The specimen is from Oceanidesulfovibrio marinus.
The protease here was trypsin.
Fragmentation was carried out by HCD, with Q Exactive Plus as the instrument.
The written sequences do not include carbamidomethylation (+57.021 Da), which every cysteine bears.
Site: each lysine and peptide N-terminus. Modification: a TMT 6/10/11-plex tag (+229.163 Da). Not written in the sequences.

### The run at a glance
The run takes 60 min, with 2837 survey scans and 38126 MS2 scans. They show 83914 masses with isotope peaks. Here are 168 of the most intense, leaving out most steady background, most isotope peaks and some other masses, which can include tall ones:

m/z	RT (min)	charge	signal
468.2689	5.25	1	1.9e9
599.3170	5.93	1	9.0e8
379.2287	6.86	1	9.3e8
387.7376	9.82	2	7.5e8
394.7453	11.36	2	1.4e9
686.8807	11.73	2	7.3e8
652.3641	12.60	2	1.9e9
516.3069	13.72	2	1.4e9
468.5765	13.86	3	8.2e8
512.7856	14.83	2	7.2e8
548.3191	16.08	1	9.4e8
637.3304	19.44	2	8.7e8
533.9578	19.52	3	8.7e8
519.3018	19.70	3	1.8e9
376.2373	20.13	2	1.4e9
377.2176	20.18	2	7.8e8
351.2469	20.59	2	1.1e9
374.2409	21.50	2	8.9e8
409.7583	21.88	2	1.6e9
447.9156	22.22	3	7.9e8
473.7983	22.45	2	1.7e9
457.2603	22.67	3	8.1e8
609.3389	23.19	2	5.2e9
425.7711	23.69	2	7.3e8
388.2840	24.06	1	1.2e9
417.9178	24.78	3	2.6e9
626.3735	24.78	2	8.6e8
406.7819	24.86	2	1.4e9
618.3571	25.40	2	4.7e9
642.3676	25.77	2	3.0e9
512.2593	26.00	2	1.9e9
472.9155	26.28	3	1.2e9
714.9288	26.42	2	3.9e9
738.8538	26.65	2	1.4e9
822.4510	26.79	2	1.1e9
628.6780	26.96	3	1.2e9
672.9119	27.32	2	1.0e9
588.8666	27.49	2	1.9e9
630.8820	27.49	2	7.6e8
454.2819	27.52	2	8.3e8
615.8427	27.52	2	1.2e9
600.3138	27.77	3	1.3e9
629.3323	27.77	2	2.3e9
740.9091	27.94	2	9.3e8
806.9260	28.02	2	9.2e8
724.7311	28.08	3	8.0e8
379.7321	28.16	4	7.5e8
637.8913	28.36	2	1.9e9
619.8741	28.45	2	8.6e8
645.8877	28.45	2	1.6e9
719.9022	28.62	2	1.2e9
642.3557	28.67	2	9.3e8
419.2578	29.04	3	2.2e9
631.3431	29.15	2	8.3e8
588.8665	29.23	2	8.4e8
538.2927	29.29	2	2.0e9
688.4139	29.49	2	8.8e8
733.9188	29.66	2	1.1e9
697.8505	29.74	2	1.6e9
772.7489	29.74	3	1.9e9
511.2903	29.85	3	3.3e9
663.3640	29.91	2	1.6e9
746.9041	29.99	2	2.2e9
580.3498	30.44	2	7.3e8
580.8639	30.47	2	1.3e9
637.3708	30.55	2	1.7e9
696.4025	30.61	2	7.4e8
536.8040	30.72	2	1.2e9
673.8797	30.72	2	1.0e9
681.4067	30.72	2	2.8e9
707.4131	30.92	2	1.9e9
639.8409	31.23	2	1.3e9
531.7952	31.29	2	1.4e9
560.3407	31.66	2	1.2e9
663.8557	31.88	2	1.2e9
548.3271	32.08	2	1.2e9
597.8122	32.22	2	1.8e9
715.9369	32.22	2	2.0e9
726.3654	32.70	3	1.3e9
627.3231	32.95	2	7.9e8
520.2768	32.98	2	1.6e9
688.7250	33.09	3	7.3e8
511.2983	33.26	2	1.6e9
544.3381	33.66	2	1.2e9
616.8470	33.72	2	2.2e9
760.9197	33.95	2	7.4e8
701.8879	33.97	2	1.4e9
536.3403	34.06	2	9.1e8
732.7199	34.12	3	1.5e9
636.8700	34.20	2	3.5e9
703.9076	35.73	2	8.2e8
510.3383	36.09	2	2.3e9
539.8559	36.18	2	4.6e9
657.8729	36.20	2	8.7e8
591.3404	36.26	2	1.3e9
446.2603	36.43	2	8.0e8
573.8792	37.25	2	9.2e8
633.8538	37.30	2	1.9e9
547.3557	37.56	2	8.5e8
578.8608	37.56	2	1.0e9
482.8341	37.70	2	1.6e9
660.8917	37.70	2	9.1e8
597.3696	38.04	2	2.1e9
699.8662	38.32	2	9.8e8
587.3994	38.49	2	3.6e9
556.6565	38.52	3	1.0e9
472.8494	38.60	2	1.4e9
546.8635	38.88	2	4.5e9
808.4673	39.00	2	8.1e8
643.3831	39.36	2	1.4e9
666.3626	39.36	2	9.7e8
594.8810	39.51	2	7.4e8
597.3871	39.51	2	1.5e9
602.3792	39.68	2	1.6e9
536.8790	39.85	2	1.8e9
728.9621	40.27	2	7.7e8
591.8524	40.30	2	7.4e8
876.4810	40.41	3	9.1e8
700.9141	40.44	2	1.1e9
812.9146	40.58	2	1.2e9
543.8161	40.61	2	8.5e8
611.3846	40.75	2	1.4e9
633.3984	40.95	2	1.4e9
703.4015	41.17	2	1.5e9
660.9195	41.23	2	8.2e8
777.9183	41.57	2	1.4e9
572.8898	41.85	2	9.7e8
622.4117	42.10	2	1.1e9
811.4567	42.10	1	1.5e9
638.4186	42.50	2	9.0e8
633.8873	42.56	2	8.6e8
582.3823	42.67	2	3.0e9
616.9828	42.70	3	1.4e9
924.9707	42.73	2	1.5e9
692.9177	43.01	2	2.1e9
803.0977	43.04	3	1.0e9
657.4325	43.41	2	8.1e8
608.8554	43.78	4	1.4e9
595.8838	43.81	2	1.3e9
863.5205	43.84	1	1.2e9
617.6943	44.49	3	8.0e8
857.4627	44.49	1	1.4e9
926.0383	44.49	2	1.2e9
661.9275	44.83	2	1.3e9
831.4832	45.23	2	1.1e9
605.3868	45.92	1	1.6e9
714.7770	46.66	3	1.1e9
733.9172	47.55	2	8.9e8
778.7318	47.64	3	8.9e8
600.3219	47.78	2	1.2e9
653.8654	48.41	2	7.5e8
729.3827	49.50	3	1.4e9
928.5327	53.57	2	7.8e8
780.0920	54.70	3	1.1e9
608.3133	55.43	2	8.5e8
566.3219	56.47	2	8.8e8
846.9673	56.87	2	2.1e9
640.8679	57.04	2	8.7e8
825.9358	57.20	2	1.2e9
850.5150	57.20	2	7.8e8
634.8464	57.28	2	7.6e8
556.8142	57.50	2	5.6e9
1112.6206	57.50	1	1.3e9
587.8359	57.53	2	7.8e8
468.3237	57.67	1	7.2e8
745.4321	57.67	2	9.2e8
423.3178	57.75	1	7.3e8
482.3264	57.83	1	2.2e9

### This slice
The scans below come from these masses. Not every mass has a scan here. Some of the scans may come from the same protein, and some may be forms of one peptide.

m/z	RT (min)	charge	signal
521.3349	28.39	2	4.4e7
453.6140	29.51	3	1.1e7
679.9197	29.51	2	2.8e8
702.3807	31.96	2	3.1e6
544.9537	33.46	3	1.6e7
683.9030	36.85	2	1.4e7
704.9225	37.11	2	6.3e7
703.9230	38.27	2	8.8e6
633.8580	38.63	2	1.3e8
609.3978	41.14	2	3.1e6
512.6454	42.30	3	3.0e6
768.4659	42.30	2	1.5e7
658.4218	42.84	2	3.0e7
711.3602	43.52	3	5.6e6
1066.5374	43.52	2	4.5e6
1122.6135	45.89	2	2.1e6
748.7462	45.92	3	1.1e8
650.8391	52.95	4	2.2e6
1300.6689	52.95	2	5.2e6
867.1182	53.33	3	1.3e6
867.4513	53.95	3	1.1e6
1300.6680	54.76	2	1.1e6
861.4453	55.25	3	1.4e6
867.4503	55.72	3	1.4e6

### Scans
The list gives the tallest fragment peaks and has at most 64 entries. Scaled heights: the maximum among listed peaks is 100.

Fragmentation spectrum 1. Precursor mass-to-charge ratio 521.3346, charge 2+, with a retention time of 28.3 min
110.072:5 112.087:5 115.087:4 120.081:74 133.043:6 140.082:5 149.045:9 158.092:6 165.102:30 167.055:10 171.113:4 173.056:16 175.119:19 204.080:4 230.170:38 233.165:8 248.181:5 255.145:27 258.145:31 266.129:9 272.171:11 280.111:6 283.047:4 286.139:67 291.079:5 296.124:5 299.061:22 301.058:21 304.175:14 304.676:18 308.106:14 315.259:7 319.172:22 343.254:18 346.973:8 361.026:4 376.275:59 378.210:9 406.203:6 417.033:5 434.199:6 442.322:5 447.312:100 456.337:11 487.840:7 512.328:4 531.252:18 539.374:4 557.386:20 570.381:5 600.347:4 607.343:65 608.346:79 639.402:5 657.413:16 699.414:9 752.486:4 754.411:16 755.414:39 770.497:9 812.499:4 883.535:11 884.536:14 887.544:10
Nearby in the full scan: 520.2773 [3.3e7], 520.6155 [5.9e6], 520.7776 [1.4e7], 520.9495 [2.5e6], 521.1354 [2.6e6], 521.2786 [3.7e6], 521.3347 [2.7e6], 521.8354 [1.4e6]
Assignments:
175.12: y1
272.17: y2
600.35: y5
699.41: y6
343.25: b1
442.32: b2
570.38: b3
657.41: b4
770.50: b5
158.09: y1-NH3
255.15: y2-NH3
639.40: b4-H2O
752.49: b5-H2O
315.26: a1
512.33: precursor-H2O²⁺
112.09: R-NH3 immonium
230.17: tag ion
Assignment: LVQSIPR
Assignment confidence: 0.85

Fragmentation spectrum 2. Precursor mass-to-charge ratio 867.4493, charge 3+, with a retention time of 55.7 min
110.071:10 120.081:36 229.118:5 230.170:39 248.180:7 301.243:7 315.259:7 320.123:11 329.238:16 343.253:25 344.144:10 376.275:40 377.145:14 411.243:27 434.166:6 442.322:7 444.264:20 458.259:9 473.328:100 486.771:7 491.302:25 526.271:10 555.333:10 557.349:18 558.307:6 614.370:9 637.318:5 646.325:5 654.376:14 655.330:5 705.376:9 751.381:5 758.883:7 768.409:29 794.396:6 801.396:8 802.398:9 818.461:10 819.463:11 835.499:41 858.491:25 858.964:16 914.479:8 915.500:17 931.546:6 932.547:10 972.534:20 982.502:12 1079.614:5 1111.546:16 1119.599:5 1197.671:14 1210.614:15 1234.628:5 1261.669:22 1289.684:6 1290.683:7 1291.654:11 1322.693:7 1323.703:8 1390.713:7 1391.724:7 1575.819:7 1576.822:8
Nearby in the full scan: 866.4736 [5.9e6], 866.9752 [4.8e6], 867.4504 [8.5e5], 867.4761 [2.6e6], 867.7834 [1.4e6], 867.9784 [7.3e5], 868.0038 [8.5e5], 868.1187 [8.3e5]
Assignments:
376.28: y1
491.30: y2
768.41: y4
982.50: y6
1111.55: y7
1210.61: y8
329.24: b1
442.32: b2
557.35: b3
614.37: b4
858.49: b6
972.53: b8
1119.60: b9
1234.63: b10
1291.65: b11
1390.71: b12
751.38: y4-NH3
301.24: a1
320.12: internal GFN(+0.98)
344.14: internal VED
377.15: internal GGFN(+0.98)
120.08: F immonium
230.17: tag ion
1391.72: b12 isotope
Assignment: VIDGPFGGFN(+0.98)GVVEDVNYDK
Assignment confidence: 0.99

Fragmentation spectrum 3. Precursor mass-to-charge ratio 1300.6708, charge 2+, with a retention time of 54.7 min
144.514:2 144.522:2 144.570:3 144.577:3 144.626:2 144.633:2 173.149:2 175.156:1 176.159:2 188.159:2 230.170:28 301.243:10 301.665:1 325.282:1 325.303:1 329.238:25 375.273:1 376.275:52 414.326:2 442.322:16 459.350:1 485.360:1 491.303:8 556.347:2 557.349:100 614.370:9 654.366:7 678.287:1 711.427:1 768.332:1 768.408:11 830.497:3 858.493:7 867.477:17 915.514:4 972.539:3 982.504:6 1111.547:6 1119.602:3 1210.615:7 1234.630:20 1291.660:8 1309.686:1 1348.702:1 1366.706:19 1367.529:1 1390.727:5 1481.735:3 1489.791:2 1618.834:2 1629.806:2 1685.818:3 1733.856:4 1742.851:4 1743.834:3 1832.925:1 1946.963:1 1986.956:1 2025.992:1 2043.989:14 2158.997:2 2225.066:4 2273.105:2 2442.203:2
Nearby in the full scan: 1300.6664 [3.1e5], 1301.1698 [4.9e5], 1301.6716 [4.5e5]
Same neutral mass as scan 2, at another charge. Shared peaks include that scan's b11, b12, y1, y2, y4, y6, y7 and y8.
Assignments:
376.28: y1
491.30: y2
654.37: y3
768.41: y4
867.48: y5
982.50: y6
1111.55: y7
1210.62: y8
1309.69: y9
1366.71: y10
1481.74: y11
1685.82: y13
1742.85: y14
1986.96: y16
2043.99: y17
2159.00: y18
329.24: b1
442.32: b2
557.35: b3
614.37: b4
711.43: b5
858.49: b6
915.51: b7
972.54: b8
1119.60: b9
1234.63: b10
1291.66: b11
1390.73: b12
1489.79: b13
1618.83: b14
1733.86: b15
1832.93: b16
1946.96: b17
2225.07: b19
1348.70: y10-H2O
2025.99: y17-H2O
301.24: a1
414.33: a2
830.50: a6
230.17: tag ion
Assignment: VIDGPFGGFN(+0.98)GVVEDVNYDK
Assignment confidence: 0.99

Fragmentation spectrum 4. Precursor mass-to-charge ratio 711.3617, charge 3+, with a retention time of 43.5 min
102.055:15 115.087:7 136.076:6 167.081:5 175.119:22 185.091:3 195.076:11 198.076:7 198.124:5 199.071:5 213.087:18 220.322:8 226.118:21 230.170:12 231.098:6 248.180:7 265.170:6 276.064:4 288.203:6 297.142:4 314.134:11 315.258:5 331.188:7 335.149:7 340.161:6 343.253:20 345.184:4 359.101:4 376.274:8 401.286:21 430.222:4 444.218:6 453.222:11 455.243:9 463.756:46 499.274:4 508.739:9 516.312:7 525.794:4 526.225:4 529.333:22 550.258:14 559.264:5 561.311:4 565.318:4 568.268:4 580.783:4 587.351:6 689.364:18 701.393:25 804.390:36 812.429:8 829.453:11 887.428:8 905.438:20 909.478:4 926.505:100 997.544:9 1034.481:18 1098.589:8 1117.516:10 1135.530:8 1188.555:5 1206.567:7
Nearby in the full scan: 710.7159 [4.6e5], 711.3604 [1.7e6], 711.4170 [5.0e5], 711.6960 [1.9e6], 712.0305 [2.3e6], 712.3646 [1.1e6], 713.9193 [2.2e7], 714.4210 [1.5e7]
Assignments:
175.12: y1
288.20: y2
401.29: y3
516.31: y4
587.35: y5
701.39: y6
829.45: y7
926.51: y8
463.76: y8²⁺
997.54: y9
499.27: y9²⁺
1098.59: y10
343.25: b1
529.33: b2
689.36: b3
804.39: b4
905.44: b5
1034.48: b6
1135.53: b7
1206.57: b8
812.43: y7-NH3
909.48: y8-NH3
455.24: y8-NH3²⁺
887.43: b5-H2O
1117.52: b7-H2O
1188.56: b8-H2O
315.26: a1
198.12: internal PQ-CO
213.09: internal TE-H2O
226.12: internal PQ
231.10: internal TE
276.06: internal CD
340.16: internal PQN
526.23: internal PQNAD
102.06: E immonium
230.17: tag ion
Assignment: LWCDTETAPQNADLLR
Assignment confidence: 0.99

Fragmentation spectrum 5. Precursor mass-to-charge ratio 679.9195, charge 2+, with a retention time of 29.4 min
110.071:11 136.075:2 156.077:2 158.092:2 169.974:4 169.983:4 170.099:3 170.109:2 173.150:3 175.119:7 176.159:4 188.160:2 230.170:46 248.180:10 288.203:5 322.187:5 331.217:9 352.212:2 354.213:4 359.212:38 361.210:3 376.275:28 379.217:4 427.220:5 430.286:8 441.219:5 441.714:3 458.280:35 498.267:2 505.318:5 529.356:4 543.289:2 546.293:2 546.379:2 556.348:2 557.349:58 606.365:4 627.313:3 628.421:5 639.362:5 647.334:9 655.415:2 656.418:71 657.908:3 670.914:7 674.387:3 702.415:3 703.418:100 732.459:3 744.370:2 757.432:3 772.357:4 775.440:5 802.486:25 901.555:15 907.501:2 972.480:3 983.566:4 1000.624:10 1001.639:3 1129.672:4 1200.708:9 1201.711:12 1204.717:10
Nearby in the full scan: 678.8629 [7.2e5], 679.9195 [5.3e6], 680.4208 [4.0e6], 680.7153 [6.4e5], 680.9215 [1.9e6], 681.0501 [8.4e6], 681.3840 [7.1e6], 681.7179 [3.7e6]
Assignments:
376.28: y1
505.32: y2
606.37: y3
703.42: y4
352.21: y4²⁺
802.49: y5
901.56: y6
1000.62: y7
359.21: b1
458.28: b2
557.35: b3
656.42: b4
983.57: b7
331.22: a1
430.29: a2
529.36: a3
628.42: a4
670.91: precursor-H2O²⁺
427.22: internal VPTE
230.17: tag ion
Assignment: EVVVPTEK
Assignment confidence: 0.99

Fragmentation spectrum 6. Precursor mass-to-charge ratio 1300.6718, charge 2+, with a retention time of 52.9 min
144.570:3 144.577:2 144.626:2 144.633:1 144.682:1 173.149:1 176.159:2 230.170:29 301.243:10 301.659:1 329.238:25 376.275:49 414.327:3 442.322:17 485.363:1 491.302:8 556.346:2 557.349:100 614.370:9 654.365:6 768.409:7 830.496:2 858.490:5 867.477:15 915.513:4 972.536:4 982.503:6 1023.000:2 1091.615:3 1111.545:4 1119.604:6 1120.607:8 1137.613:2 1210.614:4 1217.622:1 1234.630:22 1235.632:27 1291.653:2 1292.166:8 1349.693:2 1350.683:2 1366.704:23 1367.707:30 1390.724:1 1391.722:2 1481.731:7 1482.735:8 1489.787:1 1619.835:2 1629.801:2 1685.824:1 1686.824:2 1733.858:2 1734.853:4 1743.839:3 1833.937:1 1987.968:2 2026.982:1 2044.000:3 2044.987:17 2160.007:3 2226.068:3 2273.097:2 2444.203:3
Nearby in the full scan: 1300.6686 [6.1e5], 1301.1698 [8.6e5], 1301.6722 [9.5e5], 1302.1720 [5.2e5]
Same precursor as scan 3, but 2 min earlier. Recurring here: scan 3's y5, y6, y7, y8, y10, y11, y13 and y17.
Assignments:
376.28: y1
491.30: y2
654.37: y3
768.41: y4
867.48: y5
982.50: y6
1111.55: y7
1210.61: y8
1366.70: y10
1481.73: y11
1685.82: y13
2044.00: y17
329.24: b1
442.32: b2
557.35: b3
614.37: b4
858.49: b6
915.51: b7
972.54: b8
1119.60: b9
1234.63: b10
1291.65: b11
1390.72: b12
1489.79: b13
1733.86: b15
301.24: a1
414.33: a2
830.50: a6
1091.62: a9
230.17: tag ion
1120.61: b9 isotope
1235.63: b10 isotope
1367.71: y10 isotope
1391.72: b12 isotope
1482.74: y11 isotope
1686.82: y13 isotope
1734.85: b15 isotope
Assignment: VIDGPFGGFN(+0.98)GVVEDVNYDK
Assignment confidence: 0.99

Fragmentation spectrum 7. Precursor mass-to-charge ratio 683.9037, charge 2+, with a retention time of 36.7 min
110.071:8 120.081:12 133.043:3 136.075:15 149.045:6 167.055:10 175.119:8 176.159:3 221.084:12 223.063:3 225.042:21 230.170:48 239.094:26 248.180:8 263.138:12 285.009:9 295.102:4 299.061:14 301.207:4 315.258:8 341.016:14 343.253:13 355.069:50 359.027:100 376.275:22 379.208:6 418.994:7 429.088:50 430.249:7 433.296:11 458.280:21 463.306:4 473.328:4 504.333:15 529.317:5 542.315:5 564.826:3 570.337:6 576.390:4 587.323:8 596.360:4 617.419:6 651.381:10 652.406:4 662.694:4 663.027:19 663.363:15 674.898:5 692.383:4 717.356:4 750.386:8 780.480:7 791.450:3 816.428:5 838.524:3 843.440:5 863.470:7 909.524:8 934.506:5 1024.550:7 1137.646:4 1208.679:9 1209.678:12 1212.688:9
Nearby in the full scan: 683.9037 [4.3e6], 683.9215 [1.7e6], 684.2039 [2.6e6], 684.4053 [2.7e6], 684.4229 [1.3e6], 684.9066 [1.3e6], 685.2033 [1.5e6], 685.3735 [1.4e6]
Assignments:
376.28: y1
433.30: y2
504.33: y3
617.42: y4
780.48: y5
909.52: y6
1024.55: y7
343.25: b1
458.28: b2
587.32: b3
750.39: b4
863.47: b5
934.51: b6
315.26: a1
674.90: precursor-H2O²⁺
136.08: Y immonium
230.17: tag ion
Assignment: IDEYIAGK
Assignment confidence: 0.99
Probably co-isolated: AEVYVLSK [z=2] - b2 430.25, y2 463.31, b3 529.32, y3 576.39, b4 692.38, b5 791.45, y5 838.52

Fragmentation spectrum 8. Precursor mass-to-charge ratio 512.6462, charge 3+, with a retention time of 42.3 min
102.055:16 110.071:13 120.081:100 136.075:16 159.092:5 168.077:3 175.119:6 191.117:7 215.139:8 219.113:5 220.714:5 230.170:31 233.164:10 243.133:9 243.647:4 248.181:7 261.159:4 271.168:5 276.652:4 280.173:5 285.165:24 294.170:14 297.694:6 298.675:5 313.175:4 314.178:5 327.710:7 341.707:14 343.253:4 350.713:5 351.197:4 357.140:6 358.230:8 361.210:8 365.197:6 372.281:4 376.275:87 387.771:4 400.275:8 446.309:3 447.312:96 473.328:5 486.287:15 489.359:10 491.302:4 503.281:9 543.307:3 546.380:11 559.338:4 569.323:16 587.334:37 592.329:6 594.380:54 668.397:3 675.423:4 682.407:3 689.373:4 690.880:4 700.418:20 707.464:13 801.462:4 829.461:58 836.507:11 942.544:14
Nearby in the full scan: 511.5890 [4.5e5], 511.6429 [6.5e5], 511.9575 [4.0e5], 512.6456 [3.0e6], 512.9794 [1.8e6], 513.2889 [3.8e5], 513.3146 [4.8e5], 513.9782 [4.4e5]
Assignments:
376.28: y1
447.31: y2
594.38: y3
297.69: y3²⁺
707.46: y4
836.51: y5
358.23: b1
486.29: b2
587.33: b3
700.42: b4
829.46: b5
942.54: b6
569.32: b3-H2O
682.41: b4-H2O
559.34: a3
801.46: a5
191.12: internal FA-CO
215.14: internal TI
219.11: internal FA
233.16: internal LF-CO
243.13: internal IE
261.16: internal LF
102.06: E immonium
120.08: F immonium
230.17: tag ion
Assignment: QQTIELFAK
Assignment confidence: 0.99

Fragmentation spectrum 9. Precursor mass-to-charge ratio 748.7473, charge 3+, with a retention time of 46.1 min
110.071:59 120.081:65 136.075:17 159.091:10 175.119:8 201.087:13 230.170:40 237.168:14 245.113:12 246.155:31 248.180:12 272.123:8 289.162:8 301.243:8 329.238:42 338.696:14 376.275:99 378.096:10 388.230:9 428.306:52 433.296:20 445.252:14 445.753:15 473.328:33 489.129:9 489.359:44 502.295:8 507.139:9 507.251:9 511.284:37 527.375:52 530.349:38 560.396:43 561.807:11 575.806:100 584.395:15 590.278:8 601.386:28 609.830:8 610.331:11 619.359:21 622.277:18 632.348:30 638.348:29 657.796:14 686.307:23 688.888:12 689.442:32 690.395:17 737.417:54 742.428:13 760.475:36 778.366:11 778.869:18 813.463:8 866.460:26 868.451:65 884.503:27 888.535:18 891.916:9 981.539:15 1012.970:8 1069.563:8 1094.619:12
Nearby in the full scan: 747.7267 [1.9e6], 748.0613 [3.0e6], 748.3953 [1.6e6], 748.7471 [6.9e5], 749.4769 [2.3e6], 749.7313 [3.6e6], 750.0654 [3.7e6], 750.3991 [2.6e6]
Assignments:
175.12: y1
246.16: y2
868.45: y8
981.54: y9
1094.62: y10
742.43: b5
813.46: b6
884.50: b7
511.28: b8²⁺
575.81: b9²⁺
632.35: b10²⁺
688.89: b11²⁺
737.42: b12²⁺
110.07: H immonium
230.17: tag ion
Assignment: NAVIDAAHEILPAPIEDAR
Assignment confidence: 0.99

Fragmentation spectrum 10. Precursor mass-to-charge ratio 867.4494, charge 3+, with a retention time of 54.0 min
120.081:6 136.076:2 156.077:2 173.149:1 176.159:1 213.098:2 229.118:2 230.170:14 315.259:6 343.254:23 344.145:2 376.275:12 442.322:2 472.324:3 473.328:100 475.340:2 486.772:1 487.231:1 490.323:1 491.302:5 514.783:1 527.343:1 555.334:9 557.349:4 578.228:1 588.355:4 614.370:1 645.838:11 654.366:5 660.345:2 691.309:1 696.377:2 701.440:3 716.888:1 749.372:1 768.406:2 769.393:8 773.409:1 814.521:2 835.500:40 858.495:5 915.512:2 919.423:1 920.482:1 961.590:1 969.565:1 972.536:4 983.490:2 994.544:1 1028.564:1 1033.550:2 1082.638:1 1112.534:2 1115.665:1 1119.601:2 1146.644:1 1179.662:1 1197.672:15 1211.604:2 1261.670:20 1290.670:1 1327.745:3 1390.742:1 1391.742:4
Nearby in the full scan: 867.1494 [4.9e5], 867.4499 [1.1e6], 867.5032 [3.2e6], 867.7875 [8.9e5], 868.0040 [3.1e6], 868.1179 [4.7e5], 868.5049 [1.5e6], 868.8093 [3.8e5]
The same precursor as scan 2, but 2 min earlier. A modification may sit on another residue here, which would move the fragments between the two sites. Shared peaks include scan 2's b2, b3, b4, b6, b8, b9, y1 and y2.
Assignments:
376.28: y1
491.30: y2
654.37: y3
769.39: y4
983.49: y6
1112.53: y7
1211.60: y8
442.32: b2
557.35: b3
614.37: b4
858.50: b6
915.51: b7
972.54: b8
1119.60: b9
1290.67: b11
120.08: F immonium
136.08: Y immonium
230.17: tag ion
Assignment: VIDGPFGGFNGVVEDVN(+0.98)YDK
Assignment confidence: 0.98

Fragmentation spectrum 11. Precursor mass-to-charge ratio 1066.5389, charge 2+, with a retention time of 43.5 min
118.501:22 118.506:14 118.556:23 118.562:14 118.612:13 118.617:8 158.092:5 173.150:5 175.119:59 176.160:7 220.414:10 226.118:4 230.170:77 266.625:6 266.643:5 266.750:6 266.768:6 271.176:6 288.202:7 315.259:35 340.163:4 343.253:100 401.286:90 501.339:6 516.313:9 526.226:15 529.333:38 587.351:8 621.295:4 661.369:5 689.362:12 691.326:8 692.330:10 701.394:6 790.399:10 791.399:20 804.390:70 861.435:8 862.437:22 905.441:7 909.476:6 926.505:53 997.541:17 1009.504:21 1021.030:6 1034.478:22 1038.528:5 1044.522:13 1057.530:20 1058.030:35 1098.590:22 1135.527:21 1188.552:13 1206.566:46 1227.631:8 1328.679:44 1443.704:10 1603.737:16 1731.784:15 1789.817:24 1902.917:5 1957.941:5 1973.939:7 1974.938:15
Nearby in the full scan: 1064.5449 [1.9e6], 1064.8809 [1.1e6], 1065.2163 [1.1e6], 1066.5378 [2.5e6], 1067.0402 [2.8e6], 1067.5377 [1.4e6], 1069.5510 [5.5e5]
The same neutral mass as scan 4, at another charge and at about the same time. Shared peaks include scan 4's y2, y3, y4, y5, y6, y8, y9 and y10.
Assignments:
175.12: y1
288.20: y2
401.29: y3
516.31: y4
587.35: y5
701.39: y6
926.51: y8
997.54: y9
1098.59: y10
1227.63: y11
1328.68: y12
1443.70: y13
1603.74: y14
1789.82: y15
343.25: b1
529.33: b2
689.36: b3
804.39: b4
905.44: b5
1034.48: b6
1135.53: b7
1206.57: b8
1731.78: b13
1957.94: b15
158.09: y1-NH3
271.18: y2-NH3
909.48: y8-NH3
1188.55: b8-H2O
315.26: a1
501.34: a2
661.37: a3
1057.53: precursor-H2O²⁺
1058.03: precursor-NH3²⁺
226.12: internal PQ
340.16: internal PQN
526.23: internal PQNAD
230.17: tag ion
Assignment: LWCDTETAPQNADLLR
Assignment confidence: 0.99

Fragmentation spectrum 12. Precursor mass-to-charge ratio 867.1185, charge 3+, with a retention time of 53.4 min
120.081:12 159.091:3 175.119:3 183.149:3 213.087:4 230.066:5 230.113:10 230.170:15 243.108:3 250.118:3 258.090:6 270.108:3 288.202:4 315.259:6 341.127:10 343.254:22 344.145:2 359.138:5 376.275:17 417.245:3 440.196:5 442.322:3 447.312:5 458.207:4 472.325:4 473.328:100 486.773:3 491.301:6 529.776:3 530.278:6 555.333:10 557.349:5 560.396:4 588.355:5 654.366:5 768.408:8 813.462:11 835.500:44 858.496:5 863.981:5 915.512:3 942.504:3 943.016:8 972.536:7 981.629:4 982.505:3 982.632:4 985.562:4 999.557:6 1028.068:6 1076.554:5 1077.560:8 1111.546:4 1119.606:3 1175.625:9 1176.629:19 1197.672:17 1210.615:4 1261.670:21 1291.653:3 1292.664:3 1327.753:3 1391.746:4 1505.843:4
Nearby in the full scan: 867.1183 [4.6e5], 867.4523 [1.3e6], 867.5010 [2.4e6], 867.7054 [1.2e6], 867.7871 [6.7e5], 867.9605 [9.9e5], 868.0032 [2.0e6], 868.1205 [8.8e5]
Compared with scan 2, this peptide measures about 0.99 Da lighter. Shared peaks include scan 2's b8, b9, y1, y2, y4, y6, y7 and y8.
Assignments:
376.28: y1
491.30: y2
654.37: y3
768.41: y4
982.51: y6
1111.55: y7
1210.62: y8
442.32: b2
557.35: b3
858.50: b6
915.51: b7
972.54: b8
1119.61: b9
1292.66: y9-NH3
120.08: F immonium
230.17: tag ion
Assignment: VIDGPFGGFNGVVEDVNYDK
Assignment confidence: 0.98
Probably co-isolated: LPDM(+15.99)AFIIDPK [z=2] - y2 473.33, b3 555.33, y3 588.36, b9 1261.67, y10 1391.75

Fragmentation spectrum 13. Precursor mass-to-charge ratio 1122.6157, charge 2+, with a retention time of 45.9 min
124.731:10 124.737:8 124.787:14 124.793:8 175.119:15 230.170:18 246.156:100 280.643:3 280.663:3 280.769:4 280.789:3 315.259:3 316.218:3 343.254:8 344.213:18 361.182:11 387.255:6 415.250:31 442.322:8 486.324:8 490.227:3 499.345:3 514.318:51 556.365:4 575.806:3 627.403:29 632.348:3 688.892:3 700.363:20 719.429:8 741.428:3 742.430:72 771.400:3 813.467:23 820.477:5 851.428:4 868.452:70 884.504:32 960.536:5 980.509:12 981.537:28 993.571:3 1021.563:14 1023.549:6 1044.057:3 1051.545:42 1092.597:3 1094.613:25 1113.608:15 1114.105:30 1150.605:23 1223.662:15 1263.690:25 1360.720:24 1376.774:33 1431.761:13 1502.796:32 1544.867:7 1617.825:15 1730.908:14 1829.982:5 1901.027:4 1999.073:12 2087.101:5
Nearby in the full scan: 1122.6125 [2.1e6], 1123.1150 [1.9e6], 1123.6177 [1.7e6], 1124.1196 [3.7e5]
Same neutral mass as scan 9, in a different charge state and at about the same time. Recurring here: that scan's b9²⁺, b10²⁺, b11²⁺, y1, y2, y8, y9 and y10.
Assignments:
175.12: y1
246.16: y2
361.18: y3
490.23: y4
700.36: y6
771.40: y7
868.45: y8
981.54: y9
1094.61: y10
1223.66: y11
1360.72: y12
1431.76: y13
1502.80: y14
1617.83: y15
1730.91: y16
1829.98: y17
1901.03: y18
344.21: b1
415.25: b2
514.32: b3
627.40: b4
742.43: b5
813.47: b6
884.50: b7
1021.56: b8
1150.61: b9
575.81: b9²⁺
1263.69: b10
632.35: b10²⁺
1376.77: b11
688.89: b11²⁺
1544.87: b13
1999.07: b17
851.43: y8-NH3
316.22: a1
387.26: a2
486.32: a3
993.57: a8
1113.61: precursor-H2O²⁺
1114.11: precursor-NH3²⁺
230.17: tag ion
Assignment: NAVIDAAHEILPAPIEDAR
Assignment confidence: 0.99

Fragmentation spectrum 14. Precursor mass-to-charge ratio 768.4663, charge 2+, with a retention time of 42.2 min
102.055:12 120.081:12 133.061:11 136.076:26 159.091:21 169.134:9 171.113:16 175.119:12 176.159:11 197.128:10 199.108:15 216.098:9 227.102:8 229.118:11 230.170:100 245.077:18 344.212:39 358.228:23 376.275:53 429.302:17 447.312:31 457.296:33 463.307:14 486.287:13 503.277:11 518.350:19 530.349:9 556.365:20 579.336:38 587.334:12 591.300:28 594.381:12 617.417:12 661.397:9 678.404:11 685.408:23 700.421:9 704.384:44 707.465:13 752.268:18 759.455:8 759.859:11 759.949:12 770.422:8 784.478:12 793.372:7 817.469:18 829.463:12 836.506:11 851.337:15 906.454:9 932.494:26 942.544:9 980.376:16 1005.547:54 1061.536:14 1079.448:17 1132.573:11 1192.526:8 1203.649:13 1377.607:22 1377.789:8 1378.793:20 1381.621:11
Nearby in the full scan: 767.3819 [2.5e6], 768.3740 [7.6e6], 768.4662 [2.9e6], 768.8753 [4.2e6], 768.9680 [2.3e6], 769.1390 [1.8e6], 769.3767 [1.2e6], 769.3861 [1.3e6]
The same neutral mass as scan 8, in a different charge state and at about the same time. Shared peaks include scan 8's b4, b5, b6, y1, y2, y3, y4 and y5.
Assignments:
376.28: y1
447.31: y2
594.38: y3
707.47: y4
836.51: y5
358.23: b1
486.29: b2
587.33: b3
700.42: b4
829.46: b5
942.54: b6
429.30: y2-H2O
759.46: precursor-H2O²⁺
759.95: precursor-NH3²⁺
102.06: E immonium
120.08: F immonium
230.17: tag ion
Assignment: QQTIELFAK
Assignment confidence: 0.99
Probably co-isolated: TMELLDEANTSTYGNPTPTEVPLGHR [z=4] - y1 175.12, y5 579.34, b3 591.30, y6 678.40, b4 704.38, b5 817.47, b6 932.49, y9 1005.55, b7 1061.54, b8 1132.57, y11 1203.65

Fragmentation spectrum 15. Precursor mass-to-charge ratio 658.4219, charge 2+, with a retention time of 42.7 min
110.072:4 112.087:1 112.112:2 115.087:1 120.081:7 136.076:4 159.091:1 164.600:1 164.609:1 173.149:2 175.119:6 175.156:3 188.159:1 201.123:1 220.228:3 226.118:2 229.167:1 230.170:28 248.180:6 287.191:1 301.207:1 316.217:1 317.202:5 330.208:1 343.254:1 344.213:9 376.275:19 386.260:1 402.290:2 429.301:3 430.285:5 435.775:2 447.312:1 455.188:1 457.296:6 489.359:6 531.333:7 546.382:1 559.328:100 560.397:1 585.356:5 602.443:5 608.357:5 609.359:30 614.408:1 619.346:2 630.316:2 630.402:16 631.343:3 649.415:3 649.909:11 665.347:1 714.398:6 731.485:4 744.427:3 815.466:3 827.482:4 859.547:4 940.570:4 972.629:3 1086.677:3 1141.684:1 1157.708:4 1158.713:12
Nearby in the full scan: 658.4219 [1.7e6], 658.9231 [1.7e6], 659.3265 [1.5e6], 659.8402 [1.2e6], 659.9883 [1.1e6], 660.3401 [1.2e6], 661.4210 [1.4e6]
Assignments:
376.28: y1
489.36: y2
602.44: y3
731.49: y4
859.55: y5
972.63: y6
344.21: b1
457.30: b2
585.36: b3
714.40: b4
827.48: b5
940.57: b6
316.22: a1
429.30: a2
649.42: precursor-H2O²⁺
649.91: precursor-NH3²⁺
230.17: tag ion
Assignment: NLQELLK
Assignment confidence: 0.99

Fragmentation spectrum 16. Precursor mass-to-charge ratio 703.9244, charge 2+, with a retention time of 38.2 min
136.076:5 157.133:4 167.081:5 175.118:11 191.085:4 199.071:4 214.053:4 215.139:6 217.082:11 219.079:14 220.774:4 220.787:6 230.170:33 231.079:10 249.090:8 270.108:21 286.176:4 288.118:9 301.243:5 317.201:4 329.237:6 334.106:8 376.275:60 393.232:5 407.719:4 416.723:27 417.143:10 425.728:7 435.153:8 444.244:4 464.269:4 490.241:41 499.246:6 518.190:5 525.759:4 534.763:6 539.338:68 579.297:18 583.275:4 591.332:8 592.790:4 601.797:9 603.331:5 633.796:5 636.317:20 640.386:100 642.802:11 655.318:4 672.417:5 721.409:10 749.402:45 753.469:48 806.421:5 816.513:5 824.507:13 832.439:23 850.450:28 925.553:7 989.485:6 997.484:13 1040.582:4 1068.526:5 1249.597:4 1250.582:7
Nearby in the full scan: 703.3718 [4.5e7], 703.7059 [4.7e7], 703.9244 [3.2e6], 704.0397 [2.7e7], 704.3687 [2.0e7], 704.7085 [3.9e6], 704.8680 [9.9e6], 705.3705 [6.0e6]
Assignments:
376.28: y1
816.51: y5
329.24: b1
591.33: b3
301.24: a1
230.17: tag ion
Assignment: VFDVQVNK
Assignment confidence: 0.90
Probably co-isolated: YADGLTM(+15.99)ADTAITYK [z=3] - b2 464.27, y2 539.34, b3 579.30, b4 636.32, y3 640.39, b5 749.40, y4 753.47, y5 824.51, b6 850.45, y6 925.55, b7 997.48, y7 1040.58, b8 1068.53

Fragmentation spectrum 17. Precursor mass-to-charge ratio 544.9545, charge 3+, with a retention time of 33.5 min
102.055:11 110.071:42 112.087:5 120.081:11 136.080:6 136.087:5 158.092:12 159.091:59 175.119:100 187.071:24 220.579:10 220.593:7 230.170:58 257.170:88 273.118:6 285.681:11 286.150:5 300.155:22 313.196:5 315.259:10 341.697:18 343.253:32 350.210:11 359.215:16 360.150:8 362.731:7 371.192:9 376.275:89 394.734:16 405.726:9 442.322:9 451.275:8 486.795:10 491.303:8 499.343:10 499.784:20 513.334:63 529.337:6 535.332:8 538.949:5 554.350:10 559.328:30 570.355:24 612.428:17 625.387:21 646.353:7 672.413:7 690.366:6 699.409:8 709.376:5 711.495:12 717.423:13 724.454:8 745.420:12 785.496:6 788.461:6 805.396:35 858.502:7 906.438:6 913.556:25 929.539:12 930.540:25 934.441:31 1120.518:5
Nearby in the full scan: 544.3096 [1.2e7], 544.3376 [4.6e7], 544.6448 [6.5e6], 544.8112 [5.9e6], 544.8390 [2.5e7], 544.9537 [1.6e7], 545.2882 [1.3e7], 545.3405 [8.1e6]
Assignments:
376.28: y1
513.33: y2
257.17: y2²⁺
699.41: y3
350.21: y3²⁺
343.25: b1
559.33: b3
690.37: b4
805.40: b5
934.44: b6
1120.52: b7
341.70: y3-NH3²⁺
405.73: y4-H2O²⁺
315.26: a1
906.44: a6
538.95: precursor-H2O³⁺
102.06: E immonium
110.07: H immonium
159.09: W immonium
230.17: tag ion
Assignment: ITDMDEWHK
Assignment confidence: 0.99
Probably co-isolated: LVGIVSDR [z=2] - y1 175.12, b2 442.32, b3 499.34, b4 612.43, y6 646.35, b5 711.50, y7 745.42, b7 913.56

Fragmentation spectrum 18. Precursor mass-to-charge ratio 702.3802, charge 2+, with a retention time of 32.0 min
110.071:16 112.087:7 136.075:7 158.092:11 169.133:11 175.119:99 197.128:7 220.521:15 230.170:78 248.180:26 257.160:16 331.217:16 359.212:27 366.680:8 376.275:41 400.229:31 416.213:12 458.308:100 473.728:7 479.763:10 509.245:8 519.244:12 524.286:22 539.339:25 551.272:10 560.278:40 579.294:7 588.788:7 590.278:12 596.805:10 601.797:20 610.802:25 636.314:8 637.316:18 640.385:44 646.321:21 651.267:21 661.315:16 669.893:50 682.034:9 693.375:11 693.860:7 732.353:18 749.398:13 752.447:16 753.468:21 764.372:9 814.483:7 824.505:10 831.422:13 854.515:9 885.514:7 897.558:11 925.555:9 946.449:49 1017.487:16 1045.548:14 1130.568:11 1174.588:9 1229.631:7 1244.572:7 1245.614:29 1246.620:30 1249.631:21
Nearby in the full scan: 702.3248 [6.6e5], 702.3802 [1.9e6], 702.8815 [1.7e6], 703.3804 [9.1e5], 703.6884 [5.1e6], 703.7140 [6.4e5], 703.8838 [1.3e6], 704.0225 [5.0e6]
Assignments:
175.12: y1
458.31: y4
814.48: y8
885.51: y9
1045.55: y10
359.21: b1
519.24: b2
590.28: b3
661.32: b4
732.35: b5
831.42: b6
946.45: b7
1017.49: b8
1130.57: b9
1229.63: b10
158.09: y1-NH3
257.16: y2-NH3
331.22: a1
693.38: precursor-H2O²⁺
693.86: precursor-NH3²⁺
112.09: R-NH3 immonium
230.17: tag ion
Assignment: ECAAAVDALVR
Assignment confidence: 0.99

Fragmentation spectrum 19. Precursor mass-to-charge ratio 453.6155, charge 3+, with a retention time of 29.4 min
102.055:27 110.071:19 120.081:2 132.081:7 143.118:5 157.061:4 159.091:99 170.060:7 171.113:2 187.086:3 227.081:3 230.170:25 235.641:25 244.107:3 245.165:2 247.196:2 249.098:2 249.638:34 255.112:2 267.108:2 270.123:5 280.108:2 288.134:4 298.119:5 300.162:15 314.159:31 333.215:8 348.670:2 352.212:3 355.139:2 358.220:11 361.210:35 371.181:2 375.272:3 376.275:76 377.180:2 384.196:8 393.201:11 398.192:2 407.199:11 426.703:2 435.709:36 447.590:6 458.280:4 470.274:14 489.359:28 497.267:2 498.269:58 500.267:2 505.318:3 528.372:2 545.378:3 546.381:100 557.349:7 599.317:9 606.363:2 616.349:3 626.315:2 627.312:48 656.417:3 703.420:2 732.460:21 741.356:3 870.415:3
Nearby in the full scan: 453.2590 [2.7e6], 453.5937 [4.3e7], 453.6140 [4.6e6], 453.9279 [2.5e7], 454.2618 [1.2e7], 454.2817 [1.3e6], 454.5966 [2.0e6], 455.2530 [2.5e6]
The same neutral mass as scan 5, at another charge and at about the same time. The peaks in common include scan 5's b2, b3, b4, y1, y2, y3, y4 and y4²⁺.
Assignments:
376.28: y1
505.32: y2
606.36: y3
703.42: y4
352.21: y4²⁺
458.28: b2
557.35: b3
656.42: b4
102.06: E immonium
230.17: tag ion
Assignment: EVVVPTEK
Assignment confidence: 0.90
Probably co-isolated: MHEWGLK [z=3] - y2 489.36, b2 498.27, y3 546.38, b3 627.31, y4 732.46, b5 870.42

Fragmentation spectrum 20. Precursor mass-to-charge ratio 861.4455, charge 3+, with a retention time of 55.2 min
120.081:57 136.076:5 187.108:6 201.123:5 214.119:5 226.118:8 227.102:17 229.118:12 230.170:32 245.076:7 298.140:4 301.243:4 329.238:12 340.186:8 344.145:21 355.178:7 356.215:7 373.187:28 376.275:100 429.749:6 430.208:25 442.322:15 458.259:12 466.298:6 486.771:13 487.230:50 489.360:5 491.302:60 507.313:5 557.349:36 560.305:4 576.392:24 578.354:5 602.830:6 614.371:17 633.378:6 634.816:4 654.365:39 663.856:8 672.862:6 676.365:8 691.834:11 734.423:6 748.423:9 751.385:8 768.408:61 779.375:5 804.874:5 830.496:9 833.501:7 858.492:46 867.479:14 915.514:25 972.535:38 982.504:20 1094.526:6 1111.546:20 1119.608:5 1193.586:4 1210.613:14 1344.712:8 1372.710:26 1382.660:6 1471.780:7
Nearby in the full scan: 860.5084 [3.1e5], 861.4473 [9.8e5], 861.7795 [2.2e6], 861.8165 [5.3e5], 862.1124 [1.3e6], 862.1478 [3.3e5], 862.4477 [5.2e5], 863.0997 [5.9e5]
Compared with scan 12, this peptide measures about 17.02 Da lighter. Recurring here: that scan's b9, y1, y2, y3, y4, y6, y7 and y8.
Assignments:
376.28: y1
491.30: y2
654.37: y3
768.41: y4
867.48: y5
982.50: y6
1111.55: y7
1210.61: y8
329.24: b1
442.32: b2
557.35: b3
614.37: b4
858.49: b6
915.51: b7
972.54: b8
1119.61: b9
1372.71: b12
1471.78: b13
751.39: y4-NH3
1094.53: y7-NH3
1193.59: y8-NH3
301.24: a1
830.50: a6
1344.71: a12
201.12: internal ID-CO
214.12: internal VN
229.12: internal ID
245.08: internal ED
344.15: internal VED
120.08: F immonium
136.08: Y immonium
230.17: tag ion
Assignment: VIDGPFGGFN(-17.03)GVVEDVNYDK
Assignment confidence: 0.70

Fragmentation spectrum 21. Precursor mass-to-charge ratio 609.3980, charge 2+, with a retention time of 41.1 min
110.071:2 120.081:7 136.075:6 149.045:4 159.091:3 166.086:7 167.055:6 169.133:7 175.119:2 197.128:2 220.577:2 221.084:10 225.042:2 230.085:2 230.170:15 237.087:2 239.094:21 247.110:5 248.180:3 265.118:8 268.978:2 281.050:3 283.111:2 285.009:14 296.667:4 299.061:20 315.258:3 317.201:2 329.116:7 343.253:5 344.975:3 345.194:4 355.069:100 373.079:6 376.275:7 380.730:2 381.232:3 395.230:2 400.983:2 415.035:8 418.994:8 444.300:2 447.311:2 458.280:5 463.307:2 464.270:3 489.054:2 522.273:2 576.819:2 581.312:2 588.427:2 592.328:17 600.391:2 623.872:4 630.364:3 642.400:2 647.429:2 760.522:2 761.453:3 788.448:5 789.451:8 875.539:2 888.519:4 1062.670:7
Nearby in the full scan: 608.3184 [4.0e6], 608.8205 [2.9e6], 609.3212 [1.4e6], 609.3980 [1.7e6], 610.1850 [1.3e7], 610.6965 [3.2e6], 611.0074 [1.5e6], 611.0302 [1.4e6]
Assignments:
376.28: y1
463.31: y2
647.43: y4
875.54: y6
343.25: b1
642.40: b4
315.26: a1
600.39: precursor-H2O²⁺
230.17: tag ion
Assignment: LVEAISK
Assignment confidence: 0.90

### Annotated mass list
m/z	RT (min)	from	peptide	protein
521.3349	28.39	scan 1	LVQSIPR	nusG
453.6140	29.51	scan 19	EVVVPTEK	nusG
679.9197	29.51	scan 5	EVVVPTEK	nusG
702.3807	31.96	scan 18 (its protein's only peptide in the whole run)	ECAAAVDALVR	recO (rests on one peptide)
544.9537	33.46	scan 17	ITDMDEWHK	D-lactate dehydrogenase (cytochrome) (A0A6P1ZIW2)
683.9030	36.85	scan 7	IDEYIAGK	DUF2066 domain-containing protein (A0ABX6NC03)
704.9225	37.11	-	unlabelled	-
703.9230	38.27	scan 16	VFDVQVNK	DUF2066 domain-containing protein (A0ABX6NC03)
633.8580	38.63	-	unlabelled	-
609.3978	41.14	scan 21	LVEAISK	D-lactate dehydrogenase (cytochrome) (A0A6P1ZIW2)
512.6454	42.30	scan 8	QQTIELFAK	Tripartite tricarboxylate transporter substrate binding protein (A0A6P1ZKE3)
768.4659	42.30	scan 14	QQTIELFAK	Tripartite tricarboxylate transporter substrate binding protein (A0A6P1ZKE3)
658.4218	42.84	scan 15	NLQELLK	Tripartite tricarboxylate transporter substrate binding protein (A0A6P1ZKE3)
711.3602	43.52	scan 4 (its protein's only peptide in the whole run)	LWCDTETAPQNADLLR	xylB (rests on one peptide)
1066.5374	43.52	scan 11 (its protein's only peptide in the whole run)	LWCDTETAPQNADLLR	xylB (rests on one peptide)
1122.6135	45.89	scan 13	NAVIDAAHEILPAPIEDAR	DUF2066 domain-containing protein (A0ABX6NC03)
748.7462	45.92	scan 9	NAVIDAAHEILPAPIEDAR	DUF2066 domain-containing protein (A0ABX6NC03)
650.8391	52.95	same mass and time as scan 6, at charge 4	VIDGPFGGFN(+0.98)GVVEDVNYDK	nusG
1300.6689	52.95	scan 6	VIDGPFGGFN(+0.98)GVVEDVNYDK	nusG
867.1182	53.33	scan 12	VIDGPFGGFNGVVEDVNYDK	nusG
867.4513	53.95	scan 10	VIDGPFGGFNGVVEDVN(+0.98)YDK	nusG
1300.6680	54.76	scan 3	VIDGPFGGFN(+0.98)GVVEDVNYDK	nusG
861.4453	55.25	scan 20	VIDGPFGGFN(-17.03)GVVEDVNYDK (uncertain)	nusG, if the peptide is right
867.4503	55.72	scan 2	VIDGPFGGFN(+0.98)GVVEDVNYDK	nusG

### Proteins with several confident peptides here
- Scans 1, 2, 3, 5, 6, 10, 12 and 19: 3 peptides of Transcription termination/antitermination protein NusG (nusG, A0A6P1ZHB7). These scans cover residues 60-67, 101-107 and 154-173 of its 199 residues. Scan 20 may belong here too.
- Scans 7, 9, 13 and 16: 3 peptides of DUF2066 domain-containing protein (E8L03_02595, A0ABX6NC03). These scans cover residues 62-80, 115-122 and 305-312 of its 446 residues.
- Scans 8, 14 and 15: 2 peptides of Tripartite tricarboxylate transporter substrate binding protein (DQK91_05190, A0A6P1ZKE3). These scans cover residues 299-307 and 311-317 of its 321 residues.
- Scans 17 and 21: 2 peptides of D-lactate dehydrogenase (cytochrome) (DQK91_07970, A0A6P1ZIW2). These scans cover residues 308-314 and 323-331 of its 479 residues.